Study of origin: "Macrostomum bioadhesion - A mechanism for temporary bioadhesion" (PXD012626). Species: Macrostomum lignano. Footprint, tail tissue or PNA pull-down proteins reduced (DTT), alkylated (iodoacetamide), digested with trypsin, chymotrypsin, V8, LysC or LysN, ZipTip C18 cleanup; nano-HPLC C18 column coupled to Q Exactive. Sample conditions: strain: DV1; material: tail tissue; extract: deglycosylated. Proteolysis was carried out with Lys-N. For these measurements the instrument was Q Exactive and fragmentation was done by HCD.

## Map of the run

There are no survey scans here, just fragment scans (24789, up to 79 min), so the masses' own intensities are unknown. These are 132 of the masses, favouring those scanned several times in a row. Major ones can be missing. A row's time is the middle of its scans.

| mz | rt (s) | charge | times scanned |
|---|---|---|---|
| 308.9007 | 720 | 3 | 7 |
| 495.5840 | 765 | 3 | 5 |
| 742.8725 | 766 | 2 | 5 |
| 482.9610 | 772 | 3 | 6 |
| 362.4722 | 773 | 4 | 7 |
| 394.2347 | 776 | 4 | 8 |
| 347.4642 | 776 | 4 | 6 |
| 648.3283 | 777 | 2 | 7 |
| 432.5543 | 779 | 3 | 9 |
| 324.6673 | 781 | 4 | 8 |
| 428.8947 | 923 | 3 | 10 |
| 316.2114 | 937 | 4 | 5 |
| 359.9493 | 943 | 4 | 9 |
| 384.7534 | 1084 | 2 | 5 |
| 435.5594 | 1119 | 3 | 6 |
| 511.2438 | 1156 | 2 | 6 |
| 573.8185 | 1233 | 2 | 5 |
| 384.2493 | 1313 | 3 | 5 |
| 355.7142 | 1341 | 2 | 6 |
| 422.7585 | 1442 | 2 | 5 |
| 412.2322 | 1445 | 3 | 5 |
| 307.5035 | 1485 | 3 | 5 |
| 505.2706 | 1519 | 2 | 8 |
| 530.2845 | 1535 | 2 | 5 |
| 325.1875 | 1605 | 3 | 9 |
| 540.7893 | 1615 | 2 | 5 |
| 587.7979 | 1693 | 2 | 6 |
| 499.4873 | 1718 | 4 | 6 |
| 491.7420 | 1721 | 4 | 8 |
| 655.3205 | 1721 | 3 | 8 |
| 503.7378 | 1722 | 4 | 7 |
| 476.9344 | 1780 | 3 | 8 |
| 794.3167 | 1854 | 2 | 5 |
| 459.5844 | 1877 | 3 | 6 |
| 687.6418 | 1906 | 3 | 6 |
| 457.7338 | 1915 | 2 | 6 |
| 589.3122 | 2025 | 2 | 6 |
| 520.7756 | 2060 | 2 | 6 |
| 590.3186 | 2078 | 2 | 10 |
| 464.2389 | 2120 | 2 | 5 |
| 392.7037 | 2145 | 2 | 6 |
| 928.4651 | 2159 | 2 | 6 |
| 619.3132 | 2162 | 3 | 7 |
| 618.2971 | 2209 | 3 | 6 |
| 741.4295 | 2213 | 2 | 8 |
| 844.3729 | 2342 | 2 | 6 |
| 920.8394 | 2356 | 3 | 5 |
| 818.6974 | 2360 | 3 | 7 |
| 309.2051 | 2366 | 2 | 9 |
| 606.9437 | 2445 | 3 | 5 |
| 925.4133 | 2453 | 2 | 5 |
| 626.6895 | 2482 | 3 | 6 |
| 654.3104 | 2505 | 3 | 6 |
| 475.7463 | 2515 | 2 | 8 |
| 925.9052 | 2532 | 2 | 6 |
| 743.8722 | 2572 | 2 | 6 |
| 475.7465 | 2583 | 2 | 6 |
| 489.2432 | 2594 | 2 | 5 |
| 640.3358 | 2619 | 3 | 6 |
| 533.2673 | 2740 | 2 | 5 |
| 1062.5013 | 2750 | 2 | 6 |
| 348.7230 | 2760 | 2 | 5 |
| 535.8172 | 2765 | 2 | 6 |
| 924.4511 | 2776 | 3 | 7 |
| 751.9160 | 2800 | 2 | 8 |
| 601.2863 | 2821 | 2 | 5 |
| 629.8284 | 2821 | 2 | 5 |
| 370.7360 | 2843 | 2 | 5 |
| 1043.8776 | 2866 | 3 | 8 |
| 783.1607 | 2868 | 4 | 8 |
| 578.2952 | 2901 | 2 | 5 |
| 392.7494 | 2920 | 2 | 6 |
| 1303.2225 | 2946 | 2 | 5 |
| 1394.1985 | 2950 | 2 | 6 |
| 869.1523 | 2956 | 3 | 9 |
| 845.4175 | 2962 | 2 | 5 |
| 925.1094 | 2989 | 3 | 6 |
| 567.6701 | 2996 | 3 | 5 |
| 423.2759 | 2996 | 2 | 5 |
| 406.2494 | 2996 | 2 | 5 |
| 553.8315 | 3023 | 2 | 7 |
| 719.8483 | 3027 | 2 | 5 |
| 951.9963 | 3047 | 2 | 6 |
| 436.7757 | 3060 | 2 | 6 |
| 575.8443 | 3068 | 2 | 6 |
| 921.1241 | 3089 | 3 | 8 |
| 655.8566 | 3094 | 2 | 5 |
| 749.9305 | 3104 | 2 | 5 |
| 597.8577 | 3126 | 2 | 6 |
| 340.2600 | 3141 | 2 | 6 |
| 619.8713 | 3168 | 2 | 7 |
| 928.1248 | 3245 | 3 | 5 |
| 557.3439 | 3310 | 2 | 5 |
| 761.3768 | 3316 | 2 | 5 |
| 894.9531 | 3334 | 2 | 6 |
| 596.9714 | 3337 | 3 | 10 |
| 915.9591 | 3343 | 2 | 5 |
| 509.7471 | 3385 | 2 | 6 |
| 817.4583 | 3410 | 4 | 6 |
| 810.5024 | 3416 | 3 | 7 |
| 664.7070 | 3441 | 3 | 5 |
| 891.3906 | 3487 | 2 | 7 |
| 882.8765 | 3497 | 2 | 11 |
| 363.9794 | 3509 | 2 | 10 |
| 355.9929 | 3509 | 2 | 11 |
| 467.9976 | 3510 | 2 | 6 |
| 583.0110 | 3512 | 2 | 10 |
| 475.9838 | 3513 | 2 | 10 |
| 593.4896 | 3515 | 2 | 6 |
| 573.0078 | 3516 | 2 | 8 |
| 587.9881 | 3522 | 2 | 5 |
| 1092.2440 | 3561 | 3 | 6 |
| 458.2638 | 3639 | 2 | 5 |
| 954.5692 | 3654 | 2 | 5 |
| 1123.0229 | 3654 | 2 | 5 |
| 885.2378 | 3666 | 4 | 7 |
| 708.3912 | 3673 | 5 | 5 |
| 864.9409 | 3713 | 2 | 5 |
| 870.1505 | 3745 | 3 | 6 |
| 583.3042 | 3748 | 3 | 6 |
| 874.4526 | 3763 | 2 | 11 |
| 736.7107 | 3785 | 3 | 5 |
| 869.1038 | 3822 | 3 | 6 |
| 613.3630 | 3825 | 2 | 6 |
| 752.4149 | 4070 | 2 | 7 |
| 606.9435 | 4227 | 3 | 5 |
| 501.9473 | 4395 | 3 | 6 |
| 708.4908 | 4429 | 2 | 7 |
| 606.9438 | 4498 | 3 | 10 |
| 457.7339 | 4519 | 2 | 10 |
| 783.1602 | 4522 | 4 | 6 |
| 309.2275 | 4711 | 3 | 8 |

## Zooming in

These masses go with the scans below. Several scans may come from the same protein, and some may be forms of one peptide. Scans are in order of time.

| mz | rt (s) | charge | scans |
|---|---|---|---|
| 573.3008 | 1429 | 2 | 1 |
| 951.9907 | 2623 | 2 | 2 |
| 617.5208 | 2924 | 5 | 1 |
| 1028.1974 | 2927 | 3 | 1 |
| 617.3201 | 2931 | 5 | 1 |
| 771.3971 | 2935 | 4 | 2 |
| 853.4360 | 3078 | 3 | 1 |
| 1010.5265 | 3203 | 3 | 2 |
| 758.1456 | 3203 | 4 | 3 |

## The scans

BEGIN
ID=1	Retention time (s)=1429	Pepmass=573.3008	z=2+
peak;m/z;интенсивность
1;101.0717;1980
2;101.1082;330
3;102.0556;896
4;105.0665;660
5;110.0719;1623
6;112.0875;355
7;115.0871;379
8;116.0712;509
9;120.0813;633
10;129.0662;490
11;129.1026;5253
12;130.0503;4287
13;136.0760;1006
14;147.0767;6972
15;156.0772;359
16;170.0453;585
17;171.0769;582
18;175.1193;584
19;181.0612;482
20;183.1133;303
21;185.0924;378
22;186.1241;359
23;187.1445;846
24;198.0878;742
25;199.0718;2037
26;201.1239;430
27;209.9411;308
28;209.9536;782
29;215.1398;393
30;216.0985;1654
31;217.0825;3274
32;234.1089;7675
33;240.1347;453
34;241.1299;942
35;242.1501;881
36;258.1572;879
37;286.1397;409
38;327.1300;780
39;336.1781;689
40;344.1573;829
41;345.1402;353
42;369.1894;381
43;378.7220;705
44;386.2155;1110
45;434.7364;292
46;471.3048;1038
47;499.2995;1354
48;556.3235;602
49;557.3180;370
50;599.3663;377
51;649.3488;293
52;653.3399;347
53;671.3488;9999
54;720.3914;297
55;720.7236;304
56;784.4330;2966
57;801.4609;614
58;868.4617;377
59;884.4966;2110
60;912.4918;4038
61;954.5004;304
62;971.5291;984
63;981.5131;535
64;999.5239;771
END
Assigned peaks:
* 147.0767 = y1+
* 234.1089 = y2+
* 258.1572 = b2+
* 386.2155 = b3+
* 499.2995 = b4+
* 556.3235 = b5+
* 671.3488 = b6+
* 336.1781 = b6++
* 784.4330 = b7+
* 912.4918 = b8+
* 999.5239 = b9+
* 129.0662 = y1-H2O+
* 130.0503 = y1-NH3+
* 216.0985 = y2-H2O+
* 217.0825 = y2-NH3+
* 344.1573 = y3-H2O+
* 345.1402 = y3-NH3+
* 241.1299 = b2-NH3+
* 369.1894 = b3-NH3+
* 653.3399 = b6-H2O+
* 981.5131 = b9-H2O+
* 471.3048 = a4+
* 884.4966 = a8+
* 971.5291 = a9+
* 242.1501 = internal-QI
* 286.1397 = internal-IGD
* 101.0717 = imm Q
* 112.0875 = imm R-NH3
Call: TRQIGDLQSQ
ID confidence: 0.99
From: Paramyosin (A0A1I8JI03)

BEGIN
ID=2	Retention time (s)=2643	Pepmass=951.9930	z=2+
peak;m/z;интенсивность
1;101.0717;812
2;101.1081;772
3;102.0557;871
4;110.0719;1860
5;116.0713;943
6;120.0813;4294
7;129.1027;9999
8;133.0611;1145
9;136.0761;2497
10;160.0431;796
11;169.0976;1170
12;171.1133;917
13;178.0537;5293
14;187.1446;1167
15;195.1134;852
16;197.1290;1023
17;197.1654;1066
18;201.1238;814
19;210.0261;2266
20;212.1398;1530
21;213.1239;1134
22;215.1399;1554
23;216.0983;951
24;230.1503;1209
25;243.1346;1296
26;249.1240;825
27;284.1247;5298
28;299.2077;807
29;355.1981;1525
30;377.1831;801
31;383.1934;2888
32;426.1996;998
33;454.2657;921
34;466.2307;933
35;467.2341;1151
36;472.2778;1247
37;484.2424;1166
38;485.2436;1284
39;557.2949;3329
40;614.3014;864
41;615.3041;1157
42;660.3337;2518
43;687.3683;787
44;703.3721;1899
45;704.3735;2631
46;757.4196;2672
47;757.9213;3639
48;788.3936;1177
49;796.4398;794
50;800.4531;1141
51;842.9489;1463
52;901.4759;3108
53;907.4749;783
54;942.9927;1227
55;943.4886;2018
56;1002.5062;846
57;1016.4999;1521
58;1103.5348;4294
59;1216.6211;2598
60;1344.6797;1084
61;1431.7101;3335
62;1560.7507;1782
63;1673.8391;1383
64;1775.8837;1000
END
Assigned peaks:
* 660.3337 = y6+
* 788.3936 = y7+
* 901.4759 = y8+
* 1016.4999 = y9+
* 1103.5348 = y10+
* 1216.6211 = y11+
* 1344.6797 = y12+
* 1431.7101 = y13+
* 1560.7507 = y14+
* 1673.8391 = y15+
* 230.1503 = b2+
* 472.2778 = b4+
* 687.3683 = b6+
* 800.4531 = b7+
* 1002.5062 = b9+
* 842.9489 = b15++
* 907.4749 = b16++
* 212.1398 = b2-H2O+
* 213.1239 = b2-NH3+
* 454.2657 = b4-H2O+
* 101.1081 = a1+
* 942.9927 = parent-H2O++
* 943.4886 = parent-NH3++
* 101.0717 = imm Q
* 102.0557 = imm E
Call: KTLESQLSDLQGRLDEA
ID confidence: 0.99
From: Paramyosin (A0A1I8JI03)

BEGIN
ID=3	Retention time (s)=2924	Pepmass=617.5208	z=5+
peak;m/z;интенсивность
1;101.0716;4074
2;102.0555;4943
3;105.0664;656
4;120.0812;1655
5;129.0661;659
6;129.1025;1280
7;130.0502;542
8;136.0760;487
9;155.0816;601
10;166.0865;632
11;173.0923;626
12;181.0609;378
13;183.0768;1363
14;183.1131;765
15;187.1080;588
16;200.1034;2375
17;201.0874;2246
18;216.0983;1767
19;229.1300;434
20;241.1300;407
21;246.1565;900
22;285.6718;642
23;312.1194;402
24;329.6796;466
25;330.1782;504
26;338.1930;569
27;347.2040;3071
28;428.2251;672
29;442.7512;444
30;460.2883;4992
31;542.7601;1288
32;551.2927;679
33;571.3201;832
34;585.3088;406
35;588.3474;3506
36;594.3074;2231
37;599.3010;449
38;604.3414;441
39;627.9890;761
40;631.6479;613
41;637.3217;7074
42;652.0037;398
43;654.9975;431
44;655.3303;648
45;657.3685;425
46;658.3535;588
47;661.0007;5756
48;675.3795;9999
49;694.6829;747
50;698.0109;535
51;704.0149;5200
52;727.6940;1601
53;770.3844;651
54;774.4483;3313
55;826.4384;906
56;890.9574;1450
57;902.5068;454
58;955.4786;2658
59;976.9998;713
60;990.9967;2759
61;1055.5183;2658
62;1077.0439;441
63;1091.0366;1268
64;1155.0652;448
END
Assigned peaks:
* 246.1565 = y2+
* 347.2040 = y3+
* 460.2883 = y4+
* 588.3474 = y5+
* 675.3795 = y6+
* 338.1930 = y6++
* 774.4483 = y7+
* 902.5068 = y8+
* 428.2251 = b7++
* 542.7601 = b10++
* 599.3010 = b11++
* 826.4384 = b15++
* 551.2927 = b15+++
* 890.9574 = b16++
* 594.3074 = b16+++
* 955.4786 = b17++
* 637.3217 = b17+++
* 990.9967 = b18++
* 661.0007 = b18+++
* 1055.5183 = b19++
* 704.0149 = b19+++
* 1091.0366 = b20++
* 727.6940 = b20+++
* 1155.0652 = b21++
* 770.3844 = b21+++
* 229.1300 = y2-NH3+
* 330.1782 = y3-NH3+
* 571.3201 = y5-NH3+
* 285.6718 = y5-H2O++
* 657.3685 = y6-H2O+
* 658.3535 = y6-NH3+
* 329.6796 = y6-NH3++
* 442.7512 = y8-H2O++
* 1077.0439 = y20-H2O++
* 173.0923 = internal-EA-CO
* 183.0768 = internal-EA-H2O
* 187.1080 = internal-VS
* 200.1034 = internal-AQ
* 201.0874 = internal-EA
* 216.0983 = internal-SQ
* 101.0716 = imm Q
* 102.0555 = imm E
Call: KNRAQQEGGDLGRQLEEAEAQVSQLTRA picked at isotope +1
ID confidence: 0.99
From: Paramyosin (A0A1I8JI03)

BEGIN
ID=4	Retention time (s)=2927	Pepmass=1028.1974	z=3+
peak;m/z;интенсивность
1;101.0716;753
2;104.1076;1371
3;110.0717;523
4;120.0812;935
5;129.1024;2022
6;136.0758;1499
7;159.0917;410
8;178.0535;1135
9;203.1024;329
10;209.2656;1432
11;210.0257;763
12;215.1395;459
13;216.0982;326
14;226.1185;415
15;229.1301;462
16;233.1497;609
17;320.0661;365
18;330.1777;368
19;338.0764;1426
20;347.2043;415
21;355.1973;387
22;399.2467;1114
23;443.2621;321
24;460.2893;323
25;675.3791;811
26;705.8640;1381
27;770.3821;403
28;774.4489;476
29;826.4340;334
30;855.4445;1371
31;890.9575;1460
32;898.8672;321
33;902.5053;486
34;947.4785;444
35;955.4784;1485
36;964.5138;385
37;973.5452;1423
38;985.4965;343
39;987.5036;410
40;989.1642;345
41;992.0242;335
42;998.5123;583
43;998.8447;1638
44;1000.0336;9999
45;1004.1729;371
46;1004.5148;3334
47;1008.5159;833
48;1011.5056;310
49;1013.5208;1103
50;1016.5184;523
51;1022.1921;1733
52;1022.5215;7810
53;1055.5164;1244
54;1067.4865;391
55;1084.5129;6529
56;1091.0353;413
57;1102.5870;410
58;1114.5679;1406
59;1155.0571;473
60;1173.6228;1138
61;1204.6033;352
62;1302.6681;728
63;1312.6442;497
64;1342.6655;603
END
Assigned peaks:
* 347.2043 = y3+
* 460.2893 = y4+
* 675.3791 = y6+
* 774.4489 = y7+
* 902.5053 = y8+
* 973.5452 = y9+
* 1102.5870 = y10+
* 1173.6228 = y11+
* 1302.6681 = y12+
* 1000.0336 = y18++
* 1114.5679 = y21++
* 1342.6655 = y25++
* 947.4785 = y26+++
* 985.4965 = y27+++
* 399.2467 = b3+
* 855.4445 = b7+
* 1084.5129 = b10+
* 705.8640 = b13++
* 826.4340 = b15++
* 890.9575 = b16++
* 955.4784 = b17++
* 1055.5164 = b19++
* 1091.0353 = b20++
* 1155.0571 = b21++
* 1204.6033 = b22++
* 229.1301 = y2-NH3+
* 330.1777 = y3-NH3+
* 443.2621 = y4-NH3+
* 226.1185 = b2-NH3+
* 1067.4865 = b10-NH3+
* 1022.1921 = parent-H2O+++
* 1022.5215 = parent-NH3+++
* 215.1395 = internal-LT
* 216.0982 = internal-SQ
* 101.0716 = imm Q
Call: KNRAQQEGGDLGRQLEEAEAQVSQLTRA
ID confidence: 0.99
From: Paramyosin (A0A1I8JI03)

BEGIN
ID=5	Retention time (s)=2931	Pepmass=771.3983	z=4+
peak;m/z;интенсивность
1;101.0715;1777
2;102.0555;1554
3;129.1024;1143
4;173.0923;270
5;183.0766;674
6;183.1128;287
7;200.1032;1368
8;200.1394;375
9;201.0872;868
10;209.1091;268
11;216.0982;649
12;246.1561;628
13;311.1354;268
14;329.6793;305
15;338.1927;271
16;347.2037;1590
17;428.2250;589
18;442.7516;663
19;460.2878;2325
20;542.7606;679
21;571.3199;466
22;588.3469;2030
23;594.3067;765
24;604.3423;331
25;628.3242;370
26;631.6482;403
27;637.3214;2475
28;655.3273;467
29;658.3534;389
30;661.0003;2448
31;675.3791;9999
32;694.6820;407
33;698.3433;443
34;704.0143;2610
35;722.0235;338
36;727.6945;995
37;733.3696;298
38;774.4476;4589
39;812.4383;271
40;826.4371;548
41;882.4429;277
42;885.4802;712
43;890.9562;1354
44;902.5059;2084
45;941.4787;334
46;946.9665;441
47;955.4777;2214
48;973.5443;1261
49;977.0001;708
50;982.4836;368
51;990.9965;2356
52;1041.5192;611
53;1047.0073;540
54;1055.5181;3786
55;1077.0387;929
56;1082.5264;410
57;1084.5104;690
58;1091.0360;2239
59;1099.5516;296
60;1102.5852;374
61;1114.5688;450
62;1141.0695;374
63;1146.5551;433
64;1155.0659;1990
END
Same neutral mass as scan 4, at another charge and at about the same time. Recurring here: scan 4's y3+, y4+, y6+, y7+, y8+, y9+, y10+ and y21++.
Assigned peaks:
* 246.1561 = y2+
* 347.2037 = y3+
* 460.2878 = y4+
* 588.3469 = y5+
* 675.3791 = y6+
* 338.1927 = y6++
* 774.4476 = y7+
* 902.5059 = y8+
* 973.5443 = y9+
* 1102.5852 = y10+
* 1114.5688 = y21++
* 428.2250 = b7++
* 1084.5104 = b10+
* 542.7606 = b10++
* 826.4371 = b15++
* 890.9562 = b16++
* 594.3067 = b16+++
* 955.4777 = b17++
* 637.3214 = b17+++
* 990.9965 = b18++
* 661.0003 = b18+++
* 1055.5181 = b19++
* 704.0143 = b19+++
* 1091.0360 = b20++
* 727.6945 = b20+++
* 1155.0659 = b21++
* 571.3199 = y5-NH3+
* 658.3534 = y6-NH3+
* 329.6793 = y6-NH3++
* 885.4802 = y8-NH3+
* 442.7516 = y8-H2O++
* 882.4429 = b16-NH3++
* 946.9665 = b17-NH3++
* 982.4836 = b18-NH3++
* 1047.0073 = b19-NH3++
* 1082.5264 = b20-NH3++
* 1146.5551 = b21-NH3++
* 173.0923 = internal-EA-CO
* 183.0766 = internal-EA-H2O
* 200.1032 = internal-AQ
* 201.0872 = internal-EA
* 216.0982 = internal-SQ
* 101.0715 = imm Q
* 102.0555 = imm E
Call: KNRAQQEGGDLGRQLEEAEAQVSQLTRA
ID confidence: 0.99
From: Paramyosin (A0A1I8JI03)

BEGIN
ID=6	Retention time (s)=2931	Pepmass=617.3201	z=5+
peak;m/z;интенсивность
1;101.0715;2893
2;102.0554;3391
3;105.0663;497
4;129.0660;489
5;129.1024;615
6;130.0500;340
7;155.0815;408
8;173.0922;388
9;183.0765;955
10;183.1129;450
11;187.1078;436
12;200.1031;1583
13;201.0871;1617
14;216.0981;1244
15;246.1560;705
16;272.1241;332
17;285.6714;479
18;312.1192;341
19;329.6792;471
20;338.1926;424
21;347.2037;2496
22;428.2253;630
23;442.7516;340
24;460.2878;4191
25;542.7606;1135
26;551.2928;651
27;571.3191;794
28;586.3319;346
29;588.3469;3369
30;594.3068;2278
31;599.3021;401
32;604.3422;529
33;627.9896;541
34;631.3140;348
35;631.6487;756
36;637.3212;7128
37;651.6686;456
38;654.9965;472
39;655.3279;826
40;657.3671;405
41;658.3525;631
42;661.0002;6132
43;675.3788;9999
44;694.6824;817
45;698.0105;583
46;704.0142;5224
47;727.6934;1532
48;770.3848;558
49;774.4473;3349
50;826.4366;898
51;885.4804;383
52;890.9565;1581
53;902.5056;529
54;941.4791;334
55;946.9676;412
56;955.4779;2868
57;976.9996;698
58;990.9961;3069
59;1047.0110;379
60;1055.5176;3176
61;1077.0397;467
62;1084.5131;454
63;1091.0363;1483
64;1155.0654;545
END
The same neutral mass as scan 5, in a different charge state and at about the same time. Recurring here: that scan's y2+, y3+, y4+, y5+, y6+, y6++, y7+ and y8+.
Assigned peaks:
* 246.1560 = y2+
* 347.2037 = y3+
* 460.2878 = y4+
* 588.3469 = y5+
* 675.3788 = y6+
* 338.1926 = y6++
* 774.4473 = y7+
* 902.5056 = y8+
* 428.2253 = b7++
* 1084.5131 = b10+
* 542.7606 = b10++
* 599.3021 = b11++
* 826.4366 = b15++
* 551.2928 = b15+++
* 890.9565 = b16++
* 594.3068 = b16+++
* 955.4779 = b17++
* 637.3212 = b17+++
* 990.9961 = b18++
* 661.0002 = b18+++
* 1055.5176 = b19++
* 704.0142 = b19+++
* 1091.0363 = b20++
* 727.6934 = b20+++
* 1155.0654 = b21++
* 770.3848 = b21+++
* 571.3191 = y5-NH3+
* 285.6714 = y5-H2O++
* 657.3671 = y6-H2O+
* 658.3525 = y6-NH3+
* 329.6792 = y6-NH3++
* 885.4804 = y8-NH3+
* 442.7516 = y8-H2O++
* 946.9676 = b17-NH3++
* 1047.0110 = b19-NH3++
* 173.0922 = internal-EA-CO
* 183.0765 = internal-EA-H2O
* 187.1078 = internal-VS
* 200.1031 = internal-AQ
* 201.0871 = internal-EA
* 216.0981 = internal-SQ
* 272.1241 = internal-AEA
* 101.0715 = imm Q
* 102.0554 = imm E
Call: KNRAQQEGGDLGRQLEEAEAQVSQLTRA
ID confidence: 0.99
From: Paramyosin (A0A1I8JI03)

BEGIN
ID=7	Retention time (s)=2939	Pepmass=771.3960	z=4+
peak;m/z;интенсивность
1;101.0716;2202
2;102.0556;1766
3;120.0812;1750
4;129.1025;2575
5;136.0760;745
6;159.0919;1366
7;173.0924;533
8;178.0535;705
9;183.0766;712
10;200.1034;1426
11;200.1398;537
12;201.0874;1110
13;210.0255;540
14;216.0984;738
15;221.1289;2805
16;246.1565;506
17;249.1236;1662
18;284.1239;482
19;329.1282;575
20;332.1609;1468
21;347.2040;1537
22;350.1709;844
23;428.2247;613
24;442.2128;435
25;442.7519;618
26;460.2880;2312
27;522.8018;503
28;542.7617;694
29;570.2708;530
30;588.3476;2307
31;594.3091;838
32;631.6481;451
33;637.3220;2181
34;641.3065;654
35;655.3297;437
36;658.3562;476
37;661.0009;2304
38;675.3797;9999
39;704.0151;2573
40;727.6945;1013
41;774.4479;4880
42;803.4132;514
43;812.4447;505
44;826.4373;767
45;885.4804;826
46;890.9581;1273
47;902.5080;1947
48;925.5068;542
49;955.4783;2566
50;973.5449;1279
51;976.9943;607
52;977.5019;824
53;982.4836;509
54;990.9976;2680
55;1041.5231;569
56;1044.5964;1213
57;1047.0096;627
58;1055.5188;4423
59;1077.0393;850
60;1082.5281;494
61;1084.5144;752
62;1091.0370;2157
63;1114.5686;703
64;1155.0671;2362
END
The same precursor as scan 5 and at about the same time. Shared peaks include scan 5's y3+, y4+, y5+, y6+, y7+, y8+, y9+ and y21++.
Assigned peaks:
* 246.1565 = y2+
* 347.2040 = y3+
* 460.2880 = y4+
* 588.3476 = y5+
* 675.3797 = y6+
* 774.4479 = y7+
* 902.5080 = y8+
* 973.5449 = y9+
* 1114.5686 = y21++
* 428.2247 = b7++
* 1084.5144 = b10+
* 542.7617 = b10++
* 826.4373 = b15++
* 890.9581 = b16++
* 594.3091 = b16+++
* 955.4783 = b17++
* 637.3220 = b17+++
* 990.9976 = b18++
* 661.0009 = b18+++
* 1055.5188 = b19++
* 704.0151 = b19+++
* 1091.0370 = b20++
* 727.6945 = b20+++
* 1155.0671 = b21++
* 658.3562 = y6-NH3+
* 885.4804 = y8-NH3+
* 442.7519 = y8-H2O++
* 982.4836 = b18-NH3++
* 1047.0096 = b19-NH3++
* 1082.5281 = b20-NH3++
* 173.0924 = internal-EA-CO
* 183.0766 = internal-EA-H2O
* 200.1034 = internal-AQ
* 201.0874 = internal-EA
* 216.0984 = internal-SQ
* 101.0716 = imm Q
* 102.0556 = imm E
Call: KNRAQQEGGDLGRQLEEAEAQVSQLTRA
ID confidence: 0.99
From: Paramyosin (A0A1I8JI03)

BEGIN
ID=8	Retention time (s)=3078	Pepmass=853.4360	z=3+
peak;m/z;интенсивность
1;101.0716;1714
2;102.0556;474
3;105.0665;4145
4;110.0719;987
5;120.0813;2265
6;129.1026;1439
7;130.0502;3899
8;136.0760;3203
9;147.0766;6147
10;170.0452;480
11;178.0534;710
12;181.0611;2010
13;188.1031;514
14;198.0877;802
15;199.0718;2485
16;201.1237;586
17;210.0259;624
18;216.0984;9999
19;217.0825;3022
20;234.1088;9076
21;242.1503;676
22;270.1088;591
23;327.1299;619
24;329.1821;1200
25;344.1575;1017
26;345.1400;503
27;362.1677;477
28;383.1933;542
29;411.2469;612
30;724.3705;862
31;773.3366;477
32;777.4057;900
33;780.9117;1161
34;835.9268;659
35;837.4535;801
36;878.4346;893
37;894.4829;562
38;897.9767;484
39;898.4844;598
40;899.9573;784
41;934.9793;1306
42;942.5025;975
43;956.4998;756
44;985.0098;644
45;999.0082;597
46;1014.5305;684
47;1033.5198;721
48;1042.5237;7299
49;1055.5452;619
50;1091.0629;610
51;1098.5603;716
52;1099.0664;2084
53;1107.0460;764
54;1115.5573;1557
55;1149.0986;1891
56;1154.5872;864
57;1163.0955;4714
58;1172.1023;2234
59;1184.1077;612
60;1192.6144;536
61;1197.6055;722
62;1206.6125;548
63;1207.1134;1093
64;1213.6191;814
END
Against scan 1, the neutral mass is about 1412.70 Da heavier. Recurring here: scan 1's y1+ and y2+. Moved by the same mass, divided by the ion's charge: that scan's b6++ to 1042.5237 (b19++ here).
Assigned peaks:
* 147.0766 = y1+
* 234.1088 = y2+
* 362.1677 = y3+
* 1014.5305 = y18++
* 1115.5573 = y20++
* 1172.1023 = y21++
* 216.0984 = b2+
* 329.1821 = b3+
* 1213.6191 = b11+
* 835.9268 = b15++
* 899.9573 = b16++
* 956.4998 = b17++
* 985.0098 = b18++
* 1042.5237 = b19++
* 1099.0664 = b20++
* 1163.0955 = b21++
* 1206.6125 = b22++
* 130.0502 = y1-NH3+
* 217.0825 = y2-NH3+
* 344.1575 = y3-H2O+
* 345.1400 = y3-NH3+
* 1107.0460 = y20-NH3++
* 198.0877 = b2-H2O+
* 199.0718 = b2-NH3+
* 1033.5198 = b19-H2O++
* 1154.5872 = b21-NH3++
* 1197.6055 = b22-H2O++
* 188.1031 = a2+
* 201.1237 = internal-LS
* 242.1503 = internal-QL
* 101.0716 = imm Q
* 102.0556 = imm E
* 1207.1134 = b22++ 13C
Call: SQLSDLQGRLDEATRQIGDLQSQ
ID confidence: 0.99
From: Paramyosin (A0A1I8JI03)

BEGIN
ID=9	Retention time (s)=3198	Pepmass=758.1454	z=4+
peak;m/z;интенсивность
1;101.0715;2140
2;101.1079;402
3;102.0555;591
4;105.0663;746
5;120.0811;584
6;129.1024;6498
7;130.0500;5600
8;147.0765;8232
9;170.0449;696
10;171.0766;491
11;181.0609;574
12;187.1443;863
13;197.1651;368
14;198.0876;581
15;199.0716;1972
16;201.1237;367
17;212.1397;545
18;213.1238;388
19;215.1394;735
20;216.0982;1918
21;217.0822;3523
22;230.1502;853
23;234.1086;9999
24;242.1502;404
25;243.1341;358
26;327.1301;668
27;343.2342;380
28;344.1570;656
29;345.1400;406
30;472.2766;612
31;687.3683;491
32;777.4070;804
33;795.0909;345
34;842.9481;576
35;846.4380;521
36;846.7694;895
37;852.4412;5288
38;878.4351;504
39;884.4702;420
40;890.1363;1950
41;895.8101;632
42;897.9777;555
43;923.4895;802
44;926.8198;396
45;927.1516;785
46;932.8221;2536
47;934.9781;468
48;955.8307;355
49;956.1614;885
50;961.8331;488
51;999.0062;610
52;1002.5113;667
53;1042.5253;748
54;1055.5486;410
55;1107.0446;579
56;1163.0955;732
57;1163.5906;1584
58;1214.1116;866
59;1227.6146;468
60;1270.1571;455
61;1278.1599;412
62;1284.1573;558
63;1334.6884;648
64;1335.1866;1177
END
Against scan 8, this peptide measures about 471.27 Da heavier. The peaks in common include that scan's y1+ and y2+. Moved by the same mass, divided by the ion's charge: that scan's b2+ to 687.3683 (b6+ here), b19++ to 1278.1599 (b23++ here), b20++ to 1334.6884 (b24++ here).
Assigned peaks:
* 147.0765 = y1+
* 234.1086 = y2+
* 230.1502 = b2+
* 343.2342 = b3+
* 472.2766 = b4+
* 687.3683 = b6+
* 1002.5113 = b9+
* 842.9481 = b15++
* 795.0909 = b21+++
* 1278.1599 = b23++
* 852.4412 = b23+++
* 1334.6884 = b24++
* 890.1363 = b24+++
* 932.8221 = b25+++
* 961.8331 = b26+++
* 130.0500 = y1-NH3+
* 216.0982 = y2-H2O+
* 217.0822 = y2-NH3+
* 344.1570 = y3-H2O+
* 345.1400 = y3-NH3+
* 1107.0446 = y20-NH3++
* 1163.0955 = y21-H2O++
* 1163.5906 = y21-NH3++
* 1227.6146 = y22-NH3++
* 212.1397 = b2-H2O+
* 213.1238 = b2-NH3+
* 101.1079 = a1+
* 187.1443 = internal-TL-CO
* 201.1237 = internal-LS
* 215.1394 = internal-TL
* 242.1502 = internal-QL
* 243.1341 = internal-LE
* 101.0715 = imm Q
* 102.0555 = imm E
* 1335.1866 = b24++ 13C
Call: KTLESQLSDLQGRLDEATRQIGDLQSQ
ID confidence: 0.90
From: Paramyosin (A0A1I8JI03)

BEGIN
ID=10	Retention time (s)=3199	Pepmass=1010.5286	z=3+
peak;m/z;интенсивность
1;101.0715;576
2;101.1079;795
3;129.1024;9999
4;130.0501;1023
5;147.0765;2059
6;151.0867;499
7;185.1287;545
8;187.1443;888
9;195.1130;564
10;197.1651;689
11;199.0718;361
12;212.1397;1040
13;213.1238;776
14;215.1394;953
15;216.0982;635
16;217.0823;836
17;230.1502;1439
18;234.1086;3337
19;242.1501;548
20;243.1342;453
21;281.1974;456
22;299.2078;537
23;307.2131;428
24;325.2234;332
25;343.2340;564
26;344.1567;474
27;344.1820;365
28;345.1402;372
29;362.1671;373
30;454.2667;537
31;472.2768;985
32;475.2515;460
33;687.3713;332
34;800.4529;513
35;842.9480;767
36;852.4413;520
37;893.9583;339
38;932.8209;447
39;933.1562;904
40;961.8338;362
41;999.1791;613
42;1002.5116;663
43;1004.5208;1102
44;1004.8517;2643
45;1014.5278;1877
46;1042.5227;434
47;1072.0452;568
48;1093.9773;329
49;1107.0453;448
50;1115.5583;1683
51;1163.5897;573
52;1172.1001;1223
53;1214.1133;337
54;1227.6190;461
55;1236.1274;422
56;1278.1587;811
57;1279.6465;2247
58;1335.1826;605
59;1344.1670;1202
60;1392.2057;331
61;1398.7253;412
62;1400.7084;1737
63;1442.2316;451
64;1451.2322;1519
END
Same neutral mass as scan 9, in a different charge state and at about the same time. Recurring here: that scan's b3+, b4+, b6+, b9+, b15++, b23++, y1+ and y2+.
Assigned peaks:
* 147.0765 = y1+
* 234.1086 = y2+
* 362.1671 = y3+
* 475.2515 = y4+
* 893.9583 = y16++
* 1014.5278 = y18++
* 1072.0452 = y19++
* 1115.5583 = y20++
* 1172.1001 = y21++
* 1236.1274 = y22++
* 1279.6465 = y23++
* 1344.1670 = y24++
* 1400.7084 = y25++
* 1451.2322 = y26++
* 230.1502 = b2+
* 343.2340 = b3+
* 472.2768 = b4+
* 687.3713 = b6+
* 800.4529 = b7+
* 1002.5116 = b9+
* 842.9480 = b15++
* 1278.1587 = b23++
* 1398.7253 = b25++
* 130.0501 = y1-NH3+
* 216.0982 = y2-H2O+
* 217.0823 = y2-NH3+
* 344.1567 = y3-H2O+
* 345.1402 = y3-NH3+
* 1107.0453 = y20-NH3++
* 1163.5897 = y21-NH3++
* 1227.6190 = y22-NH3++
* 1392.2057 = y25-NH3++
* 212.1397 = b2-H2O+
* 213.1238 = b2-NH3+
* 325.2234 = b3-H2O+
* 454.2667 = b4-H2O+
* 101.1079 = a1+
* 1004.5208 = parent-H2O+++
* 1004.8517 = parent-NH3+++
* 187.1443 = internal-TL-CO
* 215.1394 = internal-TL
* 242.1501 = internal-QL
* 243.1342 = internal-LE
* 344.1820 = internal-TLE
* 101.0715 = imm Q
Call: KTLESQLSDLQGRLDEATRQIGDLQSQ
ID confidence: 0.99
From: Paramyosin (A0A1I8JI03)

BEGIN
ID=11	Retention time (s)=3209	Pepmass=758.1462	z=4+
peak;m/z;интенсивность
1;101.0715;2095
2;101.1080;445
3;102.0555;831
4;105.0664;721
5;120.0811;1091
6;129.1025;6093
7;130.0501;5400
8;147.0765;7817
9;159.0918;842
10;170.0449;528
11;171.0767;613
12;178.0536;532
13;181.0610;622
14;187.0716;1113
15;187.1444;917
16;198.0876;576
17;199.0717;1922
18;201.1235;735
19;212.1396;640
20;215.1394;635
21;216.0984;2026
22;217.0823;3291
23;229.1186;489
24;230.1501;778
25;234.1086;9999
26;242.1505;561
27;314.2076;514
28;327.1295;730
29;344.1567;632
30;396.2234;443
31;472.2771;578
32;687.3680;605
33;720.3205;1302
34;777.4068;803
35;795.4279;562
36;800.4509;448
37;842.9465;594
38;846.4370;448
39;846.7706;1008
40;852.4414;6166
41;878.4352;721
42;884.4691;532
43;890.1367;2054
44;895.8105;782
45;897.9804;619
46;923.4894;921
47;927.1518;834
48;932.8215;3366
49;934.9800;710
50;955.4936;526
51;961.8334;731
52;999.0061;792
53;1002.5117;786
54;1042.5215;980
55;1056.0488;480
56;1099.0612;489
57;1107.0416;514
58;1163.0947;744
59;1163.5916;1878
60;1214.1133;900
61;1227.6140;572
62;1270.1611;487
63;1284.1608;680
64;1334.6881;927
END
The same precursor as scan 9 and at about the same time. Recurring here: scan 9's b15++, b23+++, b24++, b24+++, b25+++, b26+++, y1+ and y2+.
Assigned peaks:
* 147.0765 = y1+
* 234.1086 = y2+
* 230.1501 = b2+
* 472.2771 = b4+
* 687.3680 = b6+
* 800.4509 = b7+
* 1002.5117 = b9+
* 842.9465 = b15++
* 852.4414 = b23+++
* 1334.6881 = b24++
* 890.1367 = b24+++
* 932.8215 = b25+++
* 961.8334 = b26+++
* 130.0501 = y1-NH3+
* 216.0984 = y2-H2O+
* 217.0823 = y2-NH3+
* 344.1567 = y3-H2O+
* 1107.0416 = y20-NH3++
* 1163.0947 = y21-H2O++
* 1163.5916 = y21-NH3++
* 1227.6140 = y22-NH3++
* 212.1396 = b2-H2O+
* 101.1080 = a1+
* 187.1444 = internal-TL-CO
* 201.1235 = internal-LS
* 215.1394 = internal-TL
* 229.1186 = internal-DL
* 242.1505 = internal-QL
* 101.0715 = imm Q
* 102.0555 = imm E
Call: KTLESQLSDLQGRLDEATRQIGDLQSQ
ID confidence: 0.90
From: Paramyosin (A0A1I8JI03)

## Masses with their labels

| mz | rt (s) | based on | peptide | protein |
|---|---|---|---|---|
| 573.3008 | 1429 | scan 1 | TRQIGDLQSQ | Paramyosin (A0A1I8JI03) |
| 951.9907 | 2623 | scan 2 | KTLESQLSDLQGRLDEA | Paramyosin (A0A1I8JI03) |
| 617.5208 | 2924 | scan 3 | KNRAQQEGGDLGRQLEEAEAQVSQLTRA picked at isotope +1 | Paramyosin (A0A1I8JI03) |
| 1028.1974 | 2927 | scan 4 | KNRAQQEGGDLGRQLEEAEAQVSQLTRA | Paramyosin (A0A1I8JI03) |
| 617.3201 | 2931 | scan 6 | KNRAQQEGGDLGRQLEEAEAQVSQLTRA | Paramyosin (A0A1I8JI03) |
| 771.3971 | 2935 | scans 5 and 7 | KNRAQQEGGDLGRQLEEAEAQVSQLTRA | Paramyosin (A0A1I8JI03) |
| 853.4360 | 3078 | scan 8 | SQLSDLQGRLDEATRQIGDLQSQ | Paramyosin (A0A1I8JI03) |
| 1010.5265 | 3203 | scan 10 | KTLESQLSDLQGRLDEATRQIGDLQSQ | Paramyosin (A0A1I8JI03) |
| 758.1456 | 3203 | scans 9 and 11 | KTLESQLSDLQGRLDEATRQIGDLQSQ | Paramyosin (A0A1I8JI03) |

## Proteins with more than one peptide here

- Scans 1, 2, 3, 4, 5, 6, 7, 8, 9, 10 and 11: 5 peptides of Paramyosin (A0A1I8JI03). These scans cover residues 1276-1330 of its 1988 residues.